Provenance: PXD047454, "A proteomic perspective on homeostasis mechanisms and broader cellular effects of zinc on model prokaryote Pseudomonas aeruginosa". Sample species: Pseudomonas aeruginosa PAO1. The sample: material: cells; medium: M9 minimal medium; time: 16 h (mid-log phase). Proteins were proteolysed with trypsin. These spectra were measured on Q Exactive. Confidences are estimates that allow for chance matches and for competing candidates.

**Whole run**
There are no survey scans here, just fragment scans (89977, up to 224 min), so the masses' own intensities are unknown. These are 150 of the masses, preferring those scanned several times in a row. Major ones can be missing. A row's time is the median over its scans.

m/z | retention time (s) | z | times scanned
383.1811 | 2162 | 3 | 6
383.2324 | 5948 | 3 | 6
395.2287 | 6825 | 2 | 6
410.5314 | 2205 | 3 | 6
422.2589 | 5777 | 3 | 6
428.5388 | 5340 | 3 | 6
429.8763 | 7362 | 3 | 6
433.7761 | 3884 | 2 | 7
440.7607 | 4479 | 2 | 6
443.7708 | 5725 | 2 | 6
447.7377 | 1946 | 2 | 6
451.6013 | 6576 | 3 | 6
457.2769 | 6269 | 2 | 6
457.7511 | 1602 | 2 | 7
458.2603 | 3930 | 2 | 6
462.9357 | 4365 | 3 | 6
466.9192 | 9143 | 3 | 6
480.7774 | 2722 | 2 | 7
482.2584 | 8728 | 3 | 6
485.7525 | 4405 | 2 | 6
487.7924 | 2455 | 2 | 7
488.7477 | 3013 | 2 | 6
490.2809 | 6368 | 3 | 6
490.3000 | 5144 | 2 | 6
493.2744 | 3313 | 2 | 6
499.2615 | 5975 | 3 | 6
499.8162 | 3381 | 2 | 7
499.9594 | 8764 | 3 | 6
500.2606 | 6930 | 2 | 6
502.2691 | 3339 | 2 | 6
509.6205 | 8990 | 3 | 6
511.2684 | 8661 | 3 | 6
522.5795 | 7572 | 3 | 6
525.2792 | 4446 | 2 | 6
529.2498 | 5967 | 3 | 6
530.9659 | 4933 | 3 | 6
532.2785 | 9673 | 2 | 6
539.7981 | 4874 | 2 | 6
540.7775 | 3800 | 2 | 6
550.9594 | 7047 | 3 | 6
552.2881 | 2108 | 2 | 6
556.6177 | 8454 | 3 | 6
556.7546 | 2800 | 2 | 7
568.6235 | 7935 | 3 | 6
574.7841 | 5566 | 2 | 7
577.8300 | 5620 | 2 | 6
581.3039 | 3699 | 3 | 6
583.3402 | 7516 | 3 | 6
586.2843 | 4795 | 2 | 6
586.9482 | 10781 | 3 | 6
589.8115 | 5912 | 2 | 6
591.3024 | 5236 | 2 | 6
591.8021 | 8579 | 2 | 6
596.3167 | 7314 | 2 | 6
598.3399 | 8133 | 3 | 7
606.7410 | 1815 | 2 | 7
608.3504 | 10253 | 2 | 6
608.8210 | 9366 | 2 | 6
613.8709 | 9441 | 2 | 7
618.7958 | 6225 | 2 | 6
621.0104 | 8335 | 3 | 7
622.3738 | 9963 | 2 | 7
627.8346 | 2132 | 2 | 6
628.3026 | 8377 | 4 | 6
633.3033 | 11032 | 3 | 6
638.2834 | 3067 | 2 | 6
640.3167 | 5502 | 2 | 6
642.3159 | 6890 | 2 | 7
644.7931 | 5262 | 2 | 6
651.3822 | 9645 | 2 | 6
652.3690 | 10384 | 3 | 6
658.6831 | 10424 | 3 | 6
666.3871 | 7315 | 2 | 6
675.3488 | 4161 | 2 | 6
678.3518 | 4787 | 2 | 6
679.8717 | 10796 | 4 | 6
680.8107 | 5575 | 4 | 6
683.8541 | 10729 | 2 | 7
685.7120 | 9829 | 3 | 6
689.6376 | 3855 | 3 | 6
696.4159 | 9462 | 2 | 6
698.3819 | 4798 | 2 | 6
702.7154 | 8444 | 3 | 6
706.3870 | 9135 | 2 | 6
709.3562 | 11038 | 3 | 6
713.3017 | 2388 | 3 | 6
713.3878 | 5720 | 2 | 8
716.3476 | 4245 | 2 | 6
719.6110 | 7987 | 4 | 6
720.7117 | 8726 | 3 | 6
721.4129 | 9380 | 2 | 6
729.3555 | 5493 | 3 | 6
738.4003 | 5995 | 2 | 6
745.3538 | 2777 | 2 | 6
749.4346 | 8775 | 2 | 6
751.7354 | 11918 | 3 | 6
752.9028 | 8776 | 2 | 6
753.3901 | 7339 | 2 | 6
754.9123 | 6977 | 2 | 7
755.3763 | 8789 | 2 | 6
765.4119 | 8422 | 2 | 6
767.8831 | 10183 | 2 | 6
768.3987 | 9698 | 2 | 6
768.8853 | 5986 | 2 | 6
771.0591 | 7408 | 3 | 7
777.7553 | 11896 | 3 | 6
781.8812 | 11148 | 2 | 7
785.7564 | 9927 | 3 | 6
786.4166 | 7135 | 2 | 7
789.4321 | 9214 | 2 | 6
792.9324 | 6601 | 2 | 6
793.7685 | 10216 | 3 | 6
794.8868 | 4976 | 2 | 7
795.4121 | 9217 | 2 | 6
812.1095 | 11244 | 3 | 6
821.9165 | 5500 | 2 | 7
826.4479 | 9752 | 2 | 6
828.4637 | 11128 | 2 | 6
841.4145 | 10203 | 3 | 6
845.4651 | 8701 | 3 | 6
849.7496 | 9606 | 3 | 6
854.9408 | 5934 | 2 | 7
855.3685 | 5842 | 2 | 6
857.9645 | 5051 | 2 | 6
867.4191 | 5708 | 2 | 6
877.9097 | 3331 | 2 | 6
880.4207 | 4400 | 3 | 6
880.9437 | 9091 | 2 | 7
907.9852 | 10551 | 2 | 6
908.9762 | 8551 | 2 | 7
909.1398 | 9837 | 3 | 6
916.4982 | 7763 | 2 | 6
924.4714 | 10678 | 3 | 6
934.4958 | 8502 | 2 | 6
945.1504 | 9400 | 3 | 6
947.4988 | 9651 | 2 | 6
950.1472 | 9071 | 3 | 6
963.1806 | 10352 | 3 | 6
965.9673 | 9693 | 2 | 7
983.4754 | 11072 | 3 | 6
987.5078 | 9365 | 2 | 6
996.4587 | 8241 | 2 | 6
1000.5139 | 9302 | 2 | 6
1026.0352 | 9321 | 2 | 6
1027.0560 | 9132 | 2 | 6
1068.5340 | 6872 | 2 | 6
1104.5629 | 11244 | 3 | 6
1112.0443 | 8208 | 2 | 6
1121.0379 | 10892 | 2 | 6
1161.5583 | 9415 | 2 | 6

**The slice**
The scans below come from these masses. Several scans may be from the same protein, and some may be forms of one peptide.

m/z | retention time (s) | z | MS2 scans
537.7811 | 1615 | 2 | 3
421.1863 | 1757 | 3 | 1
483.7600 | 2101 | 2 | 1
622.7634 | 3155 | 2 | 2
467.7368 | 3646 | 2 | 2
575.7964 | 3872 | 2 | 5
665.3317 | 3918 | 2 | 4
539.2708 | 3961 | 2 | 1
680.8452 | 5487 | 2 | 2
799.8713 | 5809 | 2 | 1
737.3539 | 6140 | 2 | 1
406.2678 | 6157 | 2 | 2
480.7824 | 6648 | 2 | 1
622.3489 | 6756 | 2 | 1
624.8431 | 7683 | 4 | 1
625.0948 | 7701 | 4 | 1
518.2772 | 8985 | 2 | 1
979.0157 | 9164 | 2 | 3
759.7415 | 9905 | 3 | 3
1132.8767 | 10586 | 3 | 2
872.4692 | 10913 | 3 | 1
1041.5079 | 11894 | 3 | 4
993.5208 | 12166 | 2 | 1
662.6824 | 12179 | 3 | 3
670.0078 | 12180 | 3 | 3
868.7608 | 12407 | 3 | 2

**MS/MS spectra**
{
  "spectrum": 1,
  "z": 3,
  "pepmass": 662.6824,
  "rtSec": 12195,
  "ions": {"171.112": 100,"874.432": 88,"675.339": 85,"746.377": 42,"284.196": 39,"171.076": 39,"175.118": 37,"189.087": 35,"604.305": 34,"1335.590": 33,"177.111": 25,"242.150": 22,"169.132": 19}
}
Candidates:
#1 AVLLAAMEEAIQAAEQTAR (highly likely)
Protein: DNA polymerase III subunit alpha (dnaE, Q9HXZ1)
Fragment ions: 175.118: y1, 604.305: y5, 675.339: y6, 746.377: y7, 874.432: y8, 171.112: b2, 284.196: b3, 242.150: internal-IQ

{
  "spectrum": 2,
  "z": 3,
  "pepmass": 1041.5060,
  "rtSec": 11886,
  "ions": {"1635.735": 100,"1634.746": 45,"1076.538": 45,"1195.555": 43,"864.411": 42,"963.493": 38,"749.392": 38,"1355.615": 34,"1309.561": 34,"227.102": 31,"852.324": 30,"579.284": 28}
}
Candidates:
#1 DTPLHEQIAALLGEPEVDC[Carbamidomethyl]AVDAVGFEAR (highly likely)
Protein: Glutathione-independent formaldehyde dehydrogenase (fdhA, Q9HTE3)
Fragment ions: 579.284: y5, 749.392: y7, 864.411: y8, 963.493: y9, 1309.561: y12, 1634.746: y15, 1076.538: b10, 227.102: internal-EP

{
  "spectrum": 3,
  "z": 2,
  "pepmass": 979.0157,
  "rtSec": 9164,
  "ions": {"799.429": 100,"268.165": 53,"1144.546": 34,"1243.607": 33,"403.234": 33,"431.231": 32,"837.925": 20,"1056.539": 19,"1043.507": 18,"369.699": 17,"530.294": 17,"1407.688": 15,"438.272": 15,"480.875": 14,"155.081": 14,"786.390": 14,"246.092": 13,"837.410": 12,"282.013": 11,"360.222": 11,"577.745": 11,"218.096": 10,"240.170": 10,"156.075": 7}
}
Candidates:
#1 IGIPGLYVTEDPGAVDAAAK (highly likely)
Protein: Glutathione-independent formaldehyde dehydrogenase (fdhA, Q9HTE3)
Fragment ions: 360.222: y4, 799.429: y9, 1043.507: y11, 1144.546: y12, 1243.607: y13, 837.410: y17(2+), 438.272: b5, 155.081: internal-PG, 268.165: internal-GIP, 431.231: internal-PGLY, 530.294: internal-PGLYV

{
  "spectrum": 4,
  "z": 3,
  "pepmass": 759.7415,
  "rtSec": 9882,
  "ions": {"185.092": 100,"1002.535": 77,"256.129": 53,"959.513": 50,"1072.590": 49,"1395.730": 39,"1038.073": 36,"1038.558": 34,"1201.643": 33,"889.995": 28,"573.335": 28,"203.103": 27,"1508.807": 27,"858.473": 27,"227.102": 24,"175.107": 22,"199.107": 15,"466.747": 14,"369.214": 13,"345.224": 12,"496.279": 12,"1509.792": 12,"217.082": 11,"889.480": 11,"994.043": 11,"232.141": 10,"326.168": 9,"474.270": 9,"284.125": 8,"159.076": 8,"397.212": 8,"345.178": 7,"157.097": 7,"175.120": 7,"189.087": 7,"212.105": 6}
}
Candidates:
#1 TTAPEGLVLGHEITGEVVEIGR (almost certain)
Protein: Glutathione-independent formaldehyde dehydrogenase (fdhA, Q9HTE3)
Fragment ions: 175.120: y1, 232.141: y2, 345.224: y3, 474.270: y4, 573.335: y5, 858.473: y8, 959.513: y9, 1072.590: y10, 1201.643: y11, 1395.730: y13, 1508.807: y14, 889.480: y17(2+), 1002.535: y19(2+), 1038.073: y20(2+), 203.103: b2, 994.043: y19-NH3(2+), 185.092: b2-H2O, 256.129: b3-H2O, 175.107: a2, 159.076: internal-TG, 199.107: internal-PE-CO, 227.102: internal-PE, 284.125: internal-PEG, 496.279: internal-PEGLV

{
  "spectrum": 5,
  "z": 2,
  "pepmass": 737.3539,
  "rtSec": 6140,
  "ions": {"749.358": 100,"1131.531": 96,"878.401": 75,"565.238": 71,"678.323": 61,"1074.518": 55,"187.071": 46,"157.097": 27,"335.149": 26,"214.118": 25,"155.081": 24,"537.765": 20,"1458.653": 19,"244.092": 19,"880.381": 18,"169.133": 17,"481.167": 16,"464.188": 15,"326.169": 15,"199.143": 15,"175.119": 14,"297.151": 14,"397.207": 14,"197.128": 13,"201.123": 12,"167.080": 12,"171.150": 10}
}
Candidates:
#1 GVGEGPVEAITEC[Carbamidomethyl]R (almost certain)
Protein: DNA polymerase III subunit alpha (dnaE, Q9HXZ1)
Fragment ions: 175.119: y1, 335.149: y2, 464.188: y3, 565.238: y4, 678.323: y5, 749.358: y6, 878.401: y7, 1074.518: y9, 537.765: y9(2+), 1131.531: y10, 157.097: b2, 214.118: b3, 155.081: internal-GP, 169.133: internal-PV-CO, 187.071: internal-GE, 197.128: internal-PV, 244.092: internal-GEG, 326.169: internal-PVE, 397.207: internal-PVEA

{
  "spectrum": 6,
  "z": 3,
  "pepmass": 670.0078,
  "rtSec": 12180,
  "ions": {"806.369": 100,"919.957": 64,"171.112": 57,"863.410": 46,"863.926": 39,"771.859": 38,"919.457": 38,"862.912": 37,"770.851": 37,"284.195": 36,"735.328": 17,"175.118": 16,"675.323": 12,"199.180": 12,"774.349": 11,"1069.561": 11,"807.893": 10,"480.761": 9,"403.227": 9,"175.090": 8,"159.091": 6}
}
Candidates:
#1 AVLLAAMEEAIQAAEQTAR, carrying a sodium ion in place of a proton (+21.982 Da) at an undetermined site (about even)
Protein: DNA polymerase III subunit alpha (dnaE, Q9HXZ1), if the peptide is right
Fragment ions: 175.118: y1, 735.328: y13(2+), 770.851: y14(2+), 806.369: y15(2+), 862.912: y16(2+), 919.457: y17(2+), 171.112: b2, 284.195: b3, 863.410: y16(2+) isotope, 919.957: y17(2+) isotope

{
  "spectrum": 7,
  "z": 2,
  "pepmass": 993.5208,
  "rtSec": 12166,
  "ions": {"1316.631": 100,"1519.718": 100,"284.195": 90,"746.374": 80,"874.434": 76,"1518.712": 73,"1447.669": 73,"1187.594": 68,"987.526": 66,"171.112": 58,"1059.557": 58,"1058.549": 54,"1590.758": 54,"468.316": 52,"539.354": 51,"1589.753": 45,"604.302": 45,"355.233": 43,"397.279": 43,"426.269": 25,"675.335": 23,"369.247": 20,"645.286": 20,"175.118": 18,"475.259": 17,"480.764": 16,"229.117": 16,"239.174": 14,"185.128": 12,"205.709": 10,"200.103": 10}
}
The same neutral mass as scan 1, at another charge and at about the same time. Recurring here: that scan's b2, b3, y1, y5, y6, y7 and y8.
Candidates:
#1 AVLLAAMEEAIQAAEQTAR (almost certain)
Protein: DNA polymerase III subunit alpha (dnaE, Q9HXZ1)
Fragment ions: 175.118: y1, 475.259: y4, 604.302: y5, 675.335: y6, 746.374: y7, 874.434: y8, 987.526: y9, 1058.549: y10, 1187.594: y11, 1316.631: y12, 1447.669: y13, 1518.712: y14, 1589.753: y15, 171.112: b2, 284.195: b3, 397.279: b4, 468.316: b5, 539.354: b6, 185.128: internal-LA, 200.103: internal-QA, 369.247: internal-LLAA, 1059.557: y10 isotope, 1519.718: y14 isotope, 1590.758: y15 isotope

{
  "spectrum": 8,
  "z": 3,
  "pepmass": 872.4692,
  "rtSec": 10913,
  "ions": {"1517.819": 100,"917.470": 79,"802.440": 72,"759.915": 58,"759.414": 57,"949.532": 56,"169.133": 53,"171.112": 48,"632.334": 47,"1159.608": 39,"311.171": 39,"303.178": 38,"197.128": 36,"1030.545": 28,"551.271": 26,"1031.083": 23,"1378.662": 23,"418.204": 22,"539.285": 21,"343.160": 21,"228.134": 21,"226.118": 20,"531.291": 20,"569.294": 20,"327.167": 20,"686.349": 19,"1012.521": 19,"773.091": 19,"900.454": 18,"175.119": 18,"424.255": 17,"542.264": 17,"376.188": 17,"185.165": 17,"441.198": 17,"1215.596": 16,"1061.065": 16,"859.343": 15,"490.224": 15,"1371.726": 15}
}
Candidates:
#1 GLEPVNIDFIPLDDKPTYSLLQK (about even)
Protein: DNA polymerase III subunit alpha (dnaE, Q9HXZ1), if the peptide is right
Fragment ions: 949.532: y8, 1517.819: y13, 759.414: y13(2+), 171.112: b2, 311.171: internal-PVN, 343.160: internal-NID, 376.188: internal-IDF, 424.255: internal-PVNI, 441.198: internal-PLDD, 539.285: internal-PVNID, 569.294: internal-PLDDK, 686.349: internal-PVNIDF, 759.915: y13(2+) isotope

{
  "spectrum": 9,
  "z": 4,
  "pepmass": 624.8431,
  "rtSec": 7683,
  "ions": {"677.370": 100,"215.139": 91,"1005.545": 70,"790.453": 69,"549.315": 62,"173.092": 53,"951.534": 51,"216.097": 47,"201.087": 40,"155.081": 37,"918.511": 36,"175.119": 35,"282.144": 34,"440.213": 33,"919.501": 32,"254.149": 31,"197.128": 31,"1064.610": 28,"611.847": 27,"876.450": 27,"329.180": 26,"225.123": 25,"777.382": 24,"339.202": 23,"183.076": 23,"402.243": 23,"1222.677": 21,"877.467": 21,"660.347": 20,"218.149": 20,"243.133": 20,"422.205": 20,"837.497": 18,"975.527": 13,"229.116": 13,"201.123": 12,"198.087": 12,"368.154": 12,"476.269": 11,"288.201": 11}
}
Candidates:
#1 EAVATEHPLQVVGTINANHALLAK (highly likely)
Protein: 2-methylisocitrate lyase (prpB, Q9I5E2)
Fragment ions: 218.149: y2, 837.497: y8, 951.534: y9, 476.269: y9(2+), 1064.610: y10, 1222.677: y12, 611.847: y12(2+), 201.087: b2, 201.123: y2-NH3, 183.076: b2-H2O, 282.144: b3-H2O, 173.092: a2, 329.180: internal-TIN, 339.202: internal-PLQ, 368.154: internal-TEH

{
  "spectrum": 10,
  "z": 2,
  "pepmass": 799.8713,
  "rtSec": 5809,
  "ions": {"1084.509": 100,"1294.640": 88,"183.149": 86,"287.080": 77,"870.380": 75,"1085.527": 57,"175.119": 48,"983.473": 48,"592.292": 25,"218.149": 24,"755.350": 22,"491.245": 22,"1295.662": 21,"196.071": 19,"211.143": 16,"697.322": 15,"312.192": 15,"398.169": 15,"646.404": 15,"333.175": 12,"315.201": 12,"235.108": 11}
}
Candidates:
#1 GSC[Carbamidomethyl]PITLDYTSADAK (almost certain)
Protein: DNA polymerase III subunit alpha (dnaE, Q9HXZ1)
Fragment ions: 218.149: y2, 333.175: y3, 491.245: y5, 592.292: y6, 755.350: y7, 870.380: y8, 983.473: y9, 1084.509: y10, 1294.640: y12, 287.080: b3-H2O, 183.149: internal-PI-CO, 211.143: internal-PI, 312.192: internal-PIT

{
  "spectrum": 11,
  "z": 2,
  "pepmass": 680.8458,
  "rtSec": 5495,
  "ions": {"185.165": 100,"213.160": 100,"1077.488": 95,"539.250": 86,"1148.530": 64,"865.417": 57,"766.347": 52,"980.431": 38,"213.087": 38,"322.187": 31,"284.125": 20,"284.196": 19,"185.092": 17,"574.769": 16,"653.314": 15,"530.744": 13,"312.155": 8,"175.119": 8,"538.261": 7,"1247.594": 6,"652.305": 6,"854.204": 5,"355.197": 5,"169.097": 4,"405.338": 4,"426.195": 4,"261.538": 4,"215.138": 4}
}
Candidates:
#1 IVAPDVNNSEFR (almost certain)
Protein: DNA polymerase III subunit alpha (dnaE, Q9HXZ1)
Fragment ions: 175.119: y1, 322.187: y2, 538.261: y4, 652.305: y5, 766.347: y6, 865.417: y7, 1077.488: y9, 539.250: y9(2+), 1148.530: y10, 574.769: y10(2+), 1247.594: y11, 213.160: b2, 284.196: b3, 185.165: a2, 169.097: internal-AP, 185.092: internal-PD-CO, 213.087: internal-PD, 284.125: internal-APD, 312.155: internal-PDV, 426.195: internal-PDVN

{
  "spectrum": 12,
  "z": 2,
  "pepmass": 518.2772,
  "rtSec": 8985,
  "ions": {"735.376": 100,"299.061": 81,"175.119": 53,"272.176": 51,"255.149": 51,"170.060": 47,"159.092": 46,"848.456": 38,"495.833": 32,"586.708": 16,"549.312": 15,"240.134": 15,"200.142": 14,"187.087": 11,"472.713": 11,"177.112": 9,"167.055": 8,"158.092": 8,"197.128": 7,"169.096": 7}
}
Candidates:
#1 WLGELFNR as its M+1 isotope (almost certain)
Protein: DNA polymerase III subunit alpha (dnaE, Q9HXZ1)
Fragment ions: 175.119: y1, 549.312: y4, 735.376: y6, 848.456: y7, 158.092: y1-NH3, 272.176: a2, 159.092: imm(W)

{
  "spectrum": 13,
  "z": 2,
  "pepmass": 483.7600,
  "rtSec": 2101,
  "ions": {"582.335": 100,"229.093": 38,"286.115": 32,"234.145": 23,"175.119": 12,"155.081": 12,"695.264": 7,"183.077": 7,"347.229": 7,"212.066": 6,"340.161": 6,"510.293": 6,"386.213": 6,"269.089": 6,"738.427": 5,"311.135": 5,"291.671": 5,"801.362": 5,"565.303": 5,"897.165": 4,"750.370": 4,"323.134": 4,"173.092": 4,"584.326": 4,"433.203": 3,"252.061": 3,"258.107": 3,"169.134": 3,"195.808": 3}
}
Candidates:
#1 NNGVPVGPGR (almost certain)
Protein: DNA polymerase III subunit alpha (dnaE, Q9HXZ1)
Fragment ions: 175.119: y1, 386.213: y4, 582.335: y6, 291.671: y6(2+), 738.427: y8, 229.093: b2, 286.115: b3, 565.303: y6-NH3, 212.066: b2-NH3, 269.089: b3-NH3, 155.081: internal-GP

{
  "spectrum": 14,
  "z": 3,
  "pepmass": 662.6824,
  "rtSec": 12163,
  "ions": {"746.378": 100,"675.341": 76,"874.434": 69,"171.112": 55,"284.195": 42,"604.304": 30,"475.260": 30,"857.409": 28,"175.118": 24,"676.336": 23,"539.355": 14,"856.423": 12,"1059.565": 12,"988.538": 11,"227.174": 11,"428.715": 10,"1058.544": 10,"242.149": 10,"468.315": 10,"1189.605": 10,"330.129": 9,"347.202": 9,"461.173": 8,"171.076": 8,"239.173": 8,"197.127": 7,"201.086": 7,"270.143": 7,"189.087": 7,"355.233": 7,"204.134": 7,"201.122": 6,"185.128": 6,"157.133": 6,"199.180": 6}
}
The same precursor as scan 1. The peaks in common include scan 1's b2, b3, y1, y5, y6, y7 and y8.
Candidates:
#1 AVLLAAMEEAIQAAEQTAR (almost certain)
Protein: DNA polymerase III subunit alpha (dnaE, Q9HXZ1)
Fragment ions: 175.118: y1, 347.202: y3, 475.260: y4, 604.304: y5, 675.341: y6, 746.378: y7, 874.434: y8, 1058.544: y10, 171.112: b2, 284.195: b3, 468.315: b5, 539.355: b6, 856.423: y8-H2O, 857.409: y8-NH3, 428.715: y8-H2O(2+), 157.133: internal-LA-CO, 185.128: internal-LA, 199.180: internal-LL-CO, 201.086: internal-EA, 227.174: internal-LL, 242.149: internal-IQ, 330.129: internal-EEA

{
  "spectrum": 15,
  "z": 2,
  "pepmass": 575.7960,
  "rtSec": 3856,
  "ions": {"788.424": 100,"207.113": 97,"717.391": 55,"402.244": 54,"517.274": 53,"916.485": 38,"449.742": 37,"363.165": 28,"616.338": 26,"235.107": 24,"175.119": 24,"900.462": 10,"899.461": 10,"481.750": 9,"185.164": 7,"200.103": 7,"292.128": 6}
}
Candidates:
#1 AYQATVDLNR (almost certain)
Protein: DNA polymerase III subunit alpha (dnaE, Q9HXZ1)
Fragment ions: 175.119: y1, 402.244: y3, 517.274: y4, 616.338: y5, 717.391: y6, 788.424: y7, 916.485: y8, 235.107: b2, 363.165: b3, 899.461: y8-NH3, 449.742: y8-H2O(2+), 207.113: a2, 200.103: internal-QA, 292.128: internal-YQ, 900.462: y8-NH3 isotope

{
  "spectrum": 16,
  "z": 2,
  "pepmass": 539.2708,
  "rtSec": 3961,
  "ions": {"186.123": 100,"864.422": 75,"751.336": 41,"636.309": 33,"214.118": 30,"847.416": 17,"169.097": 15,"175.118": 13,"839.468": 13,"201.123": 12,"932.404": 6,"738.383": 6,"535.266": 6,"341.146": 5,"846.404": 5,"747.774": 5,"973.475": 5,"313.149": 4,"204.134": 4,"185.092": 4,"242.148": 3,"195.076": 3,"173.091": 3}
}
Candidates:
#1 NVIDTMQTR (almost certain)
Protein: 2-methylisocitrate lyase (prpB, Q9I5E2)
Fragment ions: 175.118: y1, 535.266: y4, 636.309: y5, 751.336: y6, 864.422: y7, 214.118: b2, 846.404: y7-H2O, 186.123: a2

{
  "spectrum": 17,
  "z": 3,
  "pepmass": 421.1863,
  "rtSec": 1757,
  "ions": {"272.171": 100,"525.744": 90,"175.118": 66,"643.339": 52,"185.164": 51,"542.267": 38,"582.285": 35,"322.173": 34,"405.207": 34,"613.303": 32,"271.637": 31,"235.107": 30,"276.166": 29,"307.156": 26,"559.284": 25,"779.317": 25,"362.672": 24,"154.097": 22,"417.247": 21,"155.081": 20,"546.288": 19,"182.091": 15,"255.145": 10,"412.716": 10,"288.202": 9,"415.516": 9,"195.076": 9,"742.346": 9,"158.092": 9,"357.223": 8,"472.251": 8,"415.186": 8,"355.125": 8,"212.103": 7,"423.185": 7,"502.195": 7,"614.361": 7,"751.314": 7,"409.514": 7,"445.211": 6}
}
Candidates:
#1 QEDFEAHETR (almost certain)
Protein: DNA polymerase III subunit alpha (dnaE, Q9HXZ1)
Fragment ions: 175.118: y1, 276.166: y2, 405.207: y3, 542.267: y4, 271.637: y4(2+), 613.303: y5, 307.156: y5(2+), 742.346: y6, 445.211: y7(2+), 158.092: y1-NH3, 362.672: y6-H2O(2+), 355.125: b3-H2O, 502.195: b4-H2O, 415.186: p-H2O(3+), 415.516: p-H2O(3+) isotope

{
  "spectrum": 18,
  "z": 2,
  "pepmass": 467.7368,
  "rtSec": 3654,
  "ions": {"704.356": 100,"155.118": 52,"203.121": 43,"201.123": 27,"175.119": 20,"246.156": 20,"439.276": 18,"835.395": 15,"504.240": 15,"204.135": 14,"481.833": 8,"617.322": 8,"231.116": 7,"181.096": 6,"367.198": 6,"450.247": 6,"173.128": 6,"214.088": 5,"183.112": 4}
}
Candidates:
#1 VMSLEEAR (almost certain)
Protein: DNA polymerase III subunit alpha (dnaE, Q9HXZ1)
Fragment ions: 175.119: y1, 246.156: y2, 504.240: y4, 617.322: y5, 704.356: y6, 835.395: y7, 231.116: b2, 203.121: a2, 173.128: internal-SL-CO, 183.112: internal-SL-H2O, 201.123: internal-SL

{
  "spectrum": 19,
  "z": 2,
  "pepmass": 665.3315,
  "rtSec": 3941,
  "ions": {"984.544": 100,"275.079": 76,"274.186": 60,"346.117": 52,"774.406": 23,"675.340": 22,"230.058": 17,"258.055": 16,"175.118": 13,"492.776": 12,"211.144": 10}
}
Candidates:
#1 C[Carbamidomethyl]NAPLVATNDVR (almost certain)
Protein: DNA polymerase III subunit alpha (dnaE, Q9HXZ1)
Fragment ions: 175.118: y1, 274.186: y2, 675.340: y6, 774.406: y7, 984.544: y9, 492.776: y9(2+), 275.079: b2, 346.117: b3, 258.055: b2-NH3, 211.144: internal-PL

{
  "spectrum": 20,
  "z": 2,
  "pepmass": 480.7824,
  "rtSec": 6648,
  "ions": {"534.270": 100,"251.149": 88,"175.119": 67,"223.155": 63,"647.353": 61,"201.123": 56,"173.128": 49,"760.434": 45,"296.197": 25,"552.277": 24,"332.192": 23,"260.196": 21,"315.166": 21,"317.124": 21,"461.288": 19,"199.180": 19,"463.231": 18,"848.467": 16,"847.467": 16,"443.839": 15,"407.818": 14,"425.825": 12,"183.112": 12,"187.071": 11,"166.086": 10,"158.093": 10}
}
Candidates:
#1 LSLLAMNAK (almost certain)
Protein: DNA polymerase III subunit alpha (dnaE, Q9HXZ1)
Fragment ions: 332.192: y3, 463.231: y4, 534.270: y5, 647.353: y6, 760.434: y7, 847.467: y8, 201.123: b2, 315.166: y3-NH3, 183.112: b2-H2O, 296.197: b3-H2O, 173.128: a2, 317.124: internal-AMN, 848.467: y8 isotope

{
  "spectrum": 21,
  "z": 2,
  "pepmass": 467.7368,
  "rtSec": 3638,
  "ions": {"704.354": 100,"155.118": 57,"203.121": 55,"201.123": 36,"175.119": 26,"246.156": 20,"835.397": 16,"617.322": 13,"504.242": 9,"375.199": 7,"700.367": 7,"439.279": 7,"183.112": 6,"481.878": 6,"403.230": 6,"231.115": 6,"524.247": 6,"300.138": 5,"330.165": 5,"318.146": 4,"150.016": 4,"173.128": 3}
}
The same precursor as scan 18 and at about the same time. Recurring here: scan 18's b2, y1, y2, y4, y5, y6 and y7.
Candidates:
#1 VMSLEEAR (almost certain)
Protein: DNA polymerase III subunit alpha (dnaE, Q9HXZ1)
Fragment ions: 175.119: y1, 246.156: y2, 375.199: y3, 504.242: y4, 617.322: y5, 704.354: y6, 835.397: y7, 231.115: b2, 318.146: b3, 300.138: b3-H2O, 203.121: a2, 173.128: internal-SL-CO, 183.112: internal-SL-H2O, 201.123: internal-SL, 330.165: internal-SLE

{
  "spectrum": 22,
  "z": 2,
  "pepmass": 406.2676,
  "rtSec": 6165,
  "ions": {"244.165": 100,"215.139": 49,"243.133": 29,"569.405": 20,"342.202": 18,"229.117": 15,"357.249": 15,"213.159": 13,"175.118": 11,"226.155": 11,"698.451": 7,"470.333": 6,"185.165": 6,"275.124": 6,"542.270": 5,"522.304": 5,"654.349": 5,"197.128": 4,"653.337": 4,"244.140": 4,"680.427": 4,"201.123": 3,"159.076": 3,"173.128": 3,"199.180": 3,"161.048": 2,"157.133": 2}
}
Candidates:
#1 LEVLLPK (almost certain)
Protein: DNA polymerase III subunit alpha (dnaE, Q9HXZ1)
Fragment ions: 244.165: y2, 357.249: y3, 470.333: y4, 569.405: y5, 243.133: b2, 342.202: b3, 226.155: y2-H2O, 680.427: y6-H2O, 215.139: a2, 185.165: internal-VL-CO, 201.123: internal-EV-CO, 213.159: internal-VL, 229.117: internal-EV

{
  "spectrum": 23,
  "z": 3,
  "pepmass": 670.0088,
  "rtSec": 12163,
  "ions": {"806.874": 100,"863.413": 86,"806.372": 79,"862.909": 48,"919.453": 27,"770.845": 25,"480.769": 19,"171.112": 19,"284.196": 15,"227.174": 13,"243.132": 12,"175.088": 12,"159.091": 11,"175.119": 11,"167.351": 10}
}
Candidates:
#1 AVLLAAMEEAIQAAEQTAR with a sodium ion in place of a proton (+21.982 Da) (unlocalised) (about even)
Protein: DNA polymerase III subunit alpha (dnaE, Q9HXZ1), if the peptide is right
Fragment ions: 175.119: y1, 770.845: y14(2+), 806.372: y15(2+), 862.909: y16(2+), 919.453: y17(2+), 171.112: b2, 284.196: b3, 227.174: internal-LL, 806.874: y15(2+) isotope, 863.413: y16(2+) isotope

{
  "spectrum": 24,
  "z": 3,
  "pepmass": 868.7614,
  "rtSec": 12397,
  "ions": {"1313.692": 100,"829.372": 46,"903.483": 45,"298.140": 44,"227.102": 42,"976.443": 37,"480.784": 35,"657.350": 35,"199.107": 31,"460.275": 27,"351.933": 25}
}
Candidates:
#1 SPAEMAELFSDLPEALENTVEIAK (about even)
Protein: DNA polymerase III subunit alpha (dnaE, Q9HXZ1), if the peptide is right
Fragment ions: 460.275: y4, 903.483: y8, 1313.692: y12, 657.350: y12(2+), 829.372: b8, 976.443: b9, 199.107: internal-PE-CO, 227.102: internal-PE, 298.140: internal-PAE

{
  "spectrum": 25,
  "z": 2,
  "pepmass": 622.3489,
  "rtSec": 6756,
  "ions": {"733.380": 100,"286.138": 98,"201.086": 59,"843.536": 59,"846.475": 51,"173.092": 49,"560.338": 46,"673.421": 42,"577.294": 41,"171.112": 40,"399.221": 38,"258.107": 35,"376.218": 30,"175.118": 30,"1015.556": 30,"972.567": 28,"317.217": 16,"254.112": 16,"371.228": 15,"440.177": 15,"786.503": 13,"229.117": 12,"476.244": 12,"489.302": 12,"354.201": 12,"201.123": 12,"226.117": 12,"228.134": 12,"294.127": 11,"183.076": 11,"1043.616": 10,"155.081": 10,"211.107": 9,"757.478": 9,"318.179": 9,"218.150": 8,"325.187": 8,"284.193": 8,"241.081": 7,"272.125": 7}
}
Candidates:
#1 EAAEGLIALSAAK (almost certain)
Protein: DNA polymerase III subunit alpha (dnaE, Q9HXZ1)
Fragment ions: 218.150: y2, 376.218: y4, 489.302: y5, 560.338: y6, 673.421: y7, 786.503: y8, 843.536: y9, 972.567: y10, 1043.616: y11, 201.086: b2, 272.125: b3, 201.123: y2-NH3, 183.076: b2-H2O, 254.112: b3-H2O, 440.177: b5-H2O, 173.092: a2, 258.107: internal-AEG, 284.193: internal-GLI
Apparently also in the isolation window: GLDLIGVTGTNGK, charge 2, m/z 622.85; its peaks: 171.112: b2, 286.138: b3, 318.179: y3, 399.221: b4, 476.244: y5, 577.294: y6, 733.380: y8

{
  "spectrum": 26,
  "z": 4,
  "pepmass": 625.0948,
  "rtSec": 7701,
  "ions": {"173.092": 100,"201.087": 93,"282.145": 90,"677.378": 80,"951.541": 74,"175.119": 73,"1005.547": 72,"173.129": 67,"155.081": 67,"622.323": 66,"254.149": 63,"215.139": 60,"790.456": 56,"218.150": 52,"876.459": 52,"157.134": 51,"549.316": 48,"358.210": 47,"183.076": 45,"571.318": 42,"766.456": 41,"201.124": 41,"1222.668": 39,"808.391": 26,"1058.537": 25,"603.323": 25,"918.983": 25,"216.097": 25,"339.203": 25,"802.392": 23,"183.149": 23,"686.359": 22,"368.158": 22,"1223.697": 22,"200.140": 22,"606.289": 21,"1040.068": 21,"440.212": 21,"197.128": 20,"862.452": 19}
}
Candidates:
#1 EAVATEHPLQVVGTINANHALLAK as its M+1 isotope (about even)
Protein: 2-methylisocitrate lyase (prpB, Q9I5E2), if the peptide is right
Fragment ions: 218.150: y2, 766.456: y7, 951.541: y9, 201.087: b2, 200.140: y2-H2O, 201.124: y2-NH3, 183.076: b2-H2O, 282.145: b3-H2O, 1058.537: b10-H2O, 173.092: a2, 339.203: internal-PLQ, 368.158: internal-TEH

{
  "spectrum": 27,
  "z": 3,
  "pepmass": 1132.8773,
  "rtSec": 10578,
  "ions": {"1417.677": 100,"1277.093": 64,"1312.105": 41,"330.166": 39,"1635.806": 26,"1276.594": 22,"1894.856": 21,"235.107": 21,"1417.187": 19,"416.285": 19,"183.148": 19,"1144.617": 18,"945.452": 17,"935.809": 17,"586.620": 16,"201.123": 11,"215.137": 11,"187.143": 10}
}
Candidates:
#1 LTDFSPIAC[Carbamidomethyl]DEEGGGLVTQFDKDDVEAAGLVK (highly likely)
Protein: DNA polymerase III subunit alpha (dnaE, Q9HXZ1)
Fragment ions: 416.285: y4, 1144.617: y11, 1635.806: y15, 1276.594: y24(2+), 1312.105: y25(2+), 1417.187: y27(2+), 215.137: b2, 330.166: b3, 187.143: a2, 201.123: internal-VT, 235.107: internal-FS, 1277.093: y24(2+) isotope

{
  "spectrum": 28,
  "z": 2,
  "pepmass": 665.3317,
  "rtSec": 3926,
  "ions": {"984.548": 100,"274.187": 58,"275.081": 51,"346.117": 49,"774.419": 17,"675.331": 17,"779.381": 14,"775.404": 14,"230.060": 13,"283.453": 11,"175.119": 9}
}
Same precursor as scan 19 and at about the same time. Shared peaks include that scan's b2, b3, y1, y2 and y9.
Candidates:
#1 C[Carbamidomethyl]NAPLVATNDVR (almost certain)
Protein: DNA polymerase III subunit alpha (dnaE, Q9HXZ1)
Fragment ions: 175.119: y1, 274.187: y2, 984.548: y9, 275.081: b2, 346.117: b3

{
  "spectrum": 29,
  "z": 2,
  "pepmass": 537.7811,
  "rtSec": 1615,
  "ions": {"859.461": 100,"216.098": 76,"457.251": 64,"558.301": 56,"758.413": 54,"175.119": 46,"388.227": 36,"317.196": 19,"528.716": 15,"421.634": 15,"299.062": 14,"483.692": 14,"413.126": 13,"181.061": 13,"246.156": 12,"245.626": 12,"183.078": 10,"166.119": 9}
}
Candidates:
#1 SQTSLTPGQR (almost certain)
Protein: 2-methylisocitrate lyase (prpB, Q9I5E2)
Fragment ions: 175.119: y1, 457.251: y4, 558.301: y5, 758.413: y7, 859.461: y8, 216.098: b2

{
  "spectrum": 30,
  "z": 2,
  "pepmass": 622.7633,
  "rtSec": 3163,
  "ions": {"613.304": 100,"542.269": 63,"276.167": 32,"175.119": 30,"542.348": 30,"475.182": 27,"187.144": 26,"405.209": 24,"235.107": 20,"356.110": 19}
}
Compared with scan 17, the neutral mass is about 17.03 Da lighter. Recurring here: scan 17's y1, y2, y3, y4 and y5.
Candidates:
#1 [Gln->pyro-Glu]-QEDFEAHETR (almost certain)
Protein: DNA polymerase III subunit alpha (dnaE, Q9HXZ1)
Fragment ions: 175.119: y1, 276.167: y2, 405.209: y3, 542.269: y4, 613.304: y5, 356.110: b3

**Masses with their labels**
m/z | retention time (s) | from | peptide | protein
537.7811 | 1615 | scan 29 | SQTSLTPGQR | prpB
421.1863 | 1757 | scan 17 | QEDFEAHETR | dnaE
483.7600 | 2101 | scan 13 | NNGVPVGPGR | dnaE
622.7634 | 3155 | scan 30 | [Gln->pyro-Glu]-QEDFEAHETR | dnaE
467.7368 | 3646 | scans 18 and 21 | VMSLEEAR | dnaE
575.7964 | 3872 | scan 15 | AYQATVDLNR | dnaE
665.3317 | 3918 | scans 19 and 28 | C[Carbamidomethyl]NAPLVATNDVR | dnaE
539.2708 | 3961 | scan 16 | NVIDTMQTR | prpB
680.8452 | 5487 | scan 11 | IVAPDVNNSEFR | dnaE
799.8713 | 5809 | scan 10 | GSC[Carbamidomethyl]PITLDYTSADAK | dnaE
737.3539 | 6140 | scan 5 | GVGEGPVEAITEC[Carbamidomethyl]R | dnaE
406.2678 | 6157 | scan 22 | LEVLLPK | dnaE
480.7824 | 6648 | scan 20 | LSLLAMNAK | dnaE
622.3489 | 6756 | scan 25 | EAAEGLIALSAAK | dnaE
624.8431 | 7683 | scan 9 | EAVATEHPLQVVGTINANHALLAK | prpB
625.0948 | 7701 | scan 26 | EAVATEHPLQVVGTINANHALLAK as its M+1 isotope (uncertain) | prpB, if the peptide is right
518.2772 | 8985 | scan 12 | WLGELFNR as its M+1 isotope | dnaE
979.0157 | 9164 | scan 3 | IGIPGLYVTEDPGAVDAAAK | fdhA
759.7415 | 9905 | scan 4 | TTAPEGLVLGHEITGEVVEIGR | fdhA
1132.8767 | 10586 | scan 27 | LTDFSPIAC[Carbamidomethyl]DEEGGGLVTQFDKDDVEAAGLVK | dnaE
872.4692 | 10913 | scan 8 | GLEPVNIDFIPLDDKPTYSLLQK (uncertain) | dnaE, if the peptide is right
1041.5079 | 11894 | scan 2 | DTPLHEQIAALLGEPEVDC[Carbamidomethyl]AVDAVGFEAR | fdhA
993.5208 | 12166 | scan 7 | AVLLAAMEEAIQAAEQTAR | dnaE
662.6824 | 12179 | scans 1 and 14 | AVLLAAMEEAIQAAEQTAR | dnaE
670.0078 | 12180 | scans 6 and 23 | AVLLAAMEEAIQAAEQTAR with a sodium ion in place of a proton (+21.982 Da); the site is not settled (only a guess) | dnaE, if the peptide is right
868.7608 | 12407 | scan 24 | SPAEMAELFSDLPEALENTVEIAK (uncertain) | dnaE, if the peptide is right

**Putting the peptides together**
- Scans 1, 5, 7, 10, 11, 12, 13, 14, 15, 17, 18, 19, 20, 21, 22, 25, 27, 28 and 30: 14 peptides of DNA polymerase III subunit alpha (dnaE, Q9HXZ1). These scans cover residues 83-91, 122-134, 191-202, 206-215, 304-310, 354-363, 523-554, 812-823, 841-854, 902-930, 1084-1091, 1114-1121 and 1124-1138 of its 1173 residues. Scans 6, 8, 23 and 24 may belong here too.
- Scans 2, 3 and 4: 3 peptides of Glutathione-independent formaldehyde dehydrogenase (fdhA, Q9HTE3). These scans cover residues 58-79, 240-268 and 297-316 of its 399 residues.
- Scans 9, 16 and 29: 3 peptides of 2-methylisocitrate lyase (prpB, Q9I5E2). These scans cover residues 2-11, 14-37 and 264-272 of its 298 residues. Scan 26 may belong here too.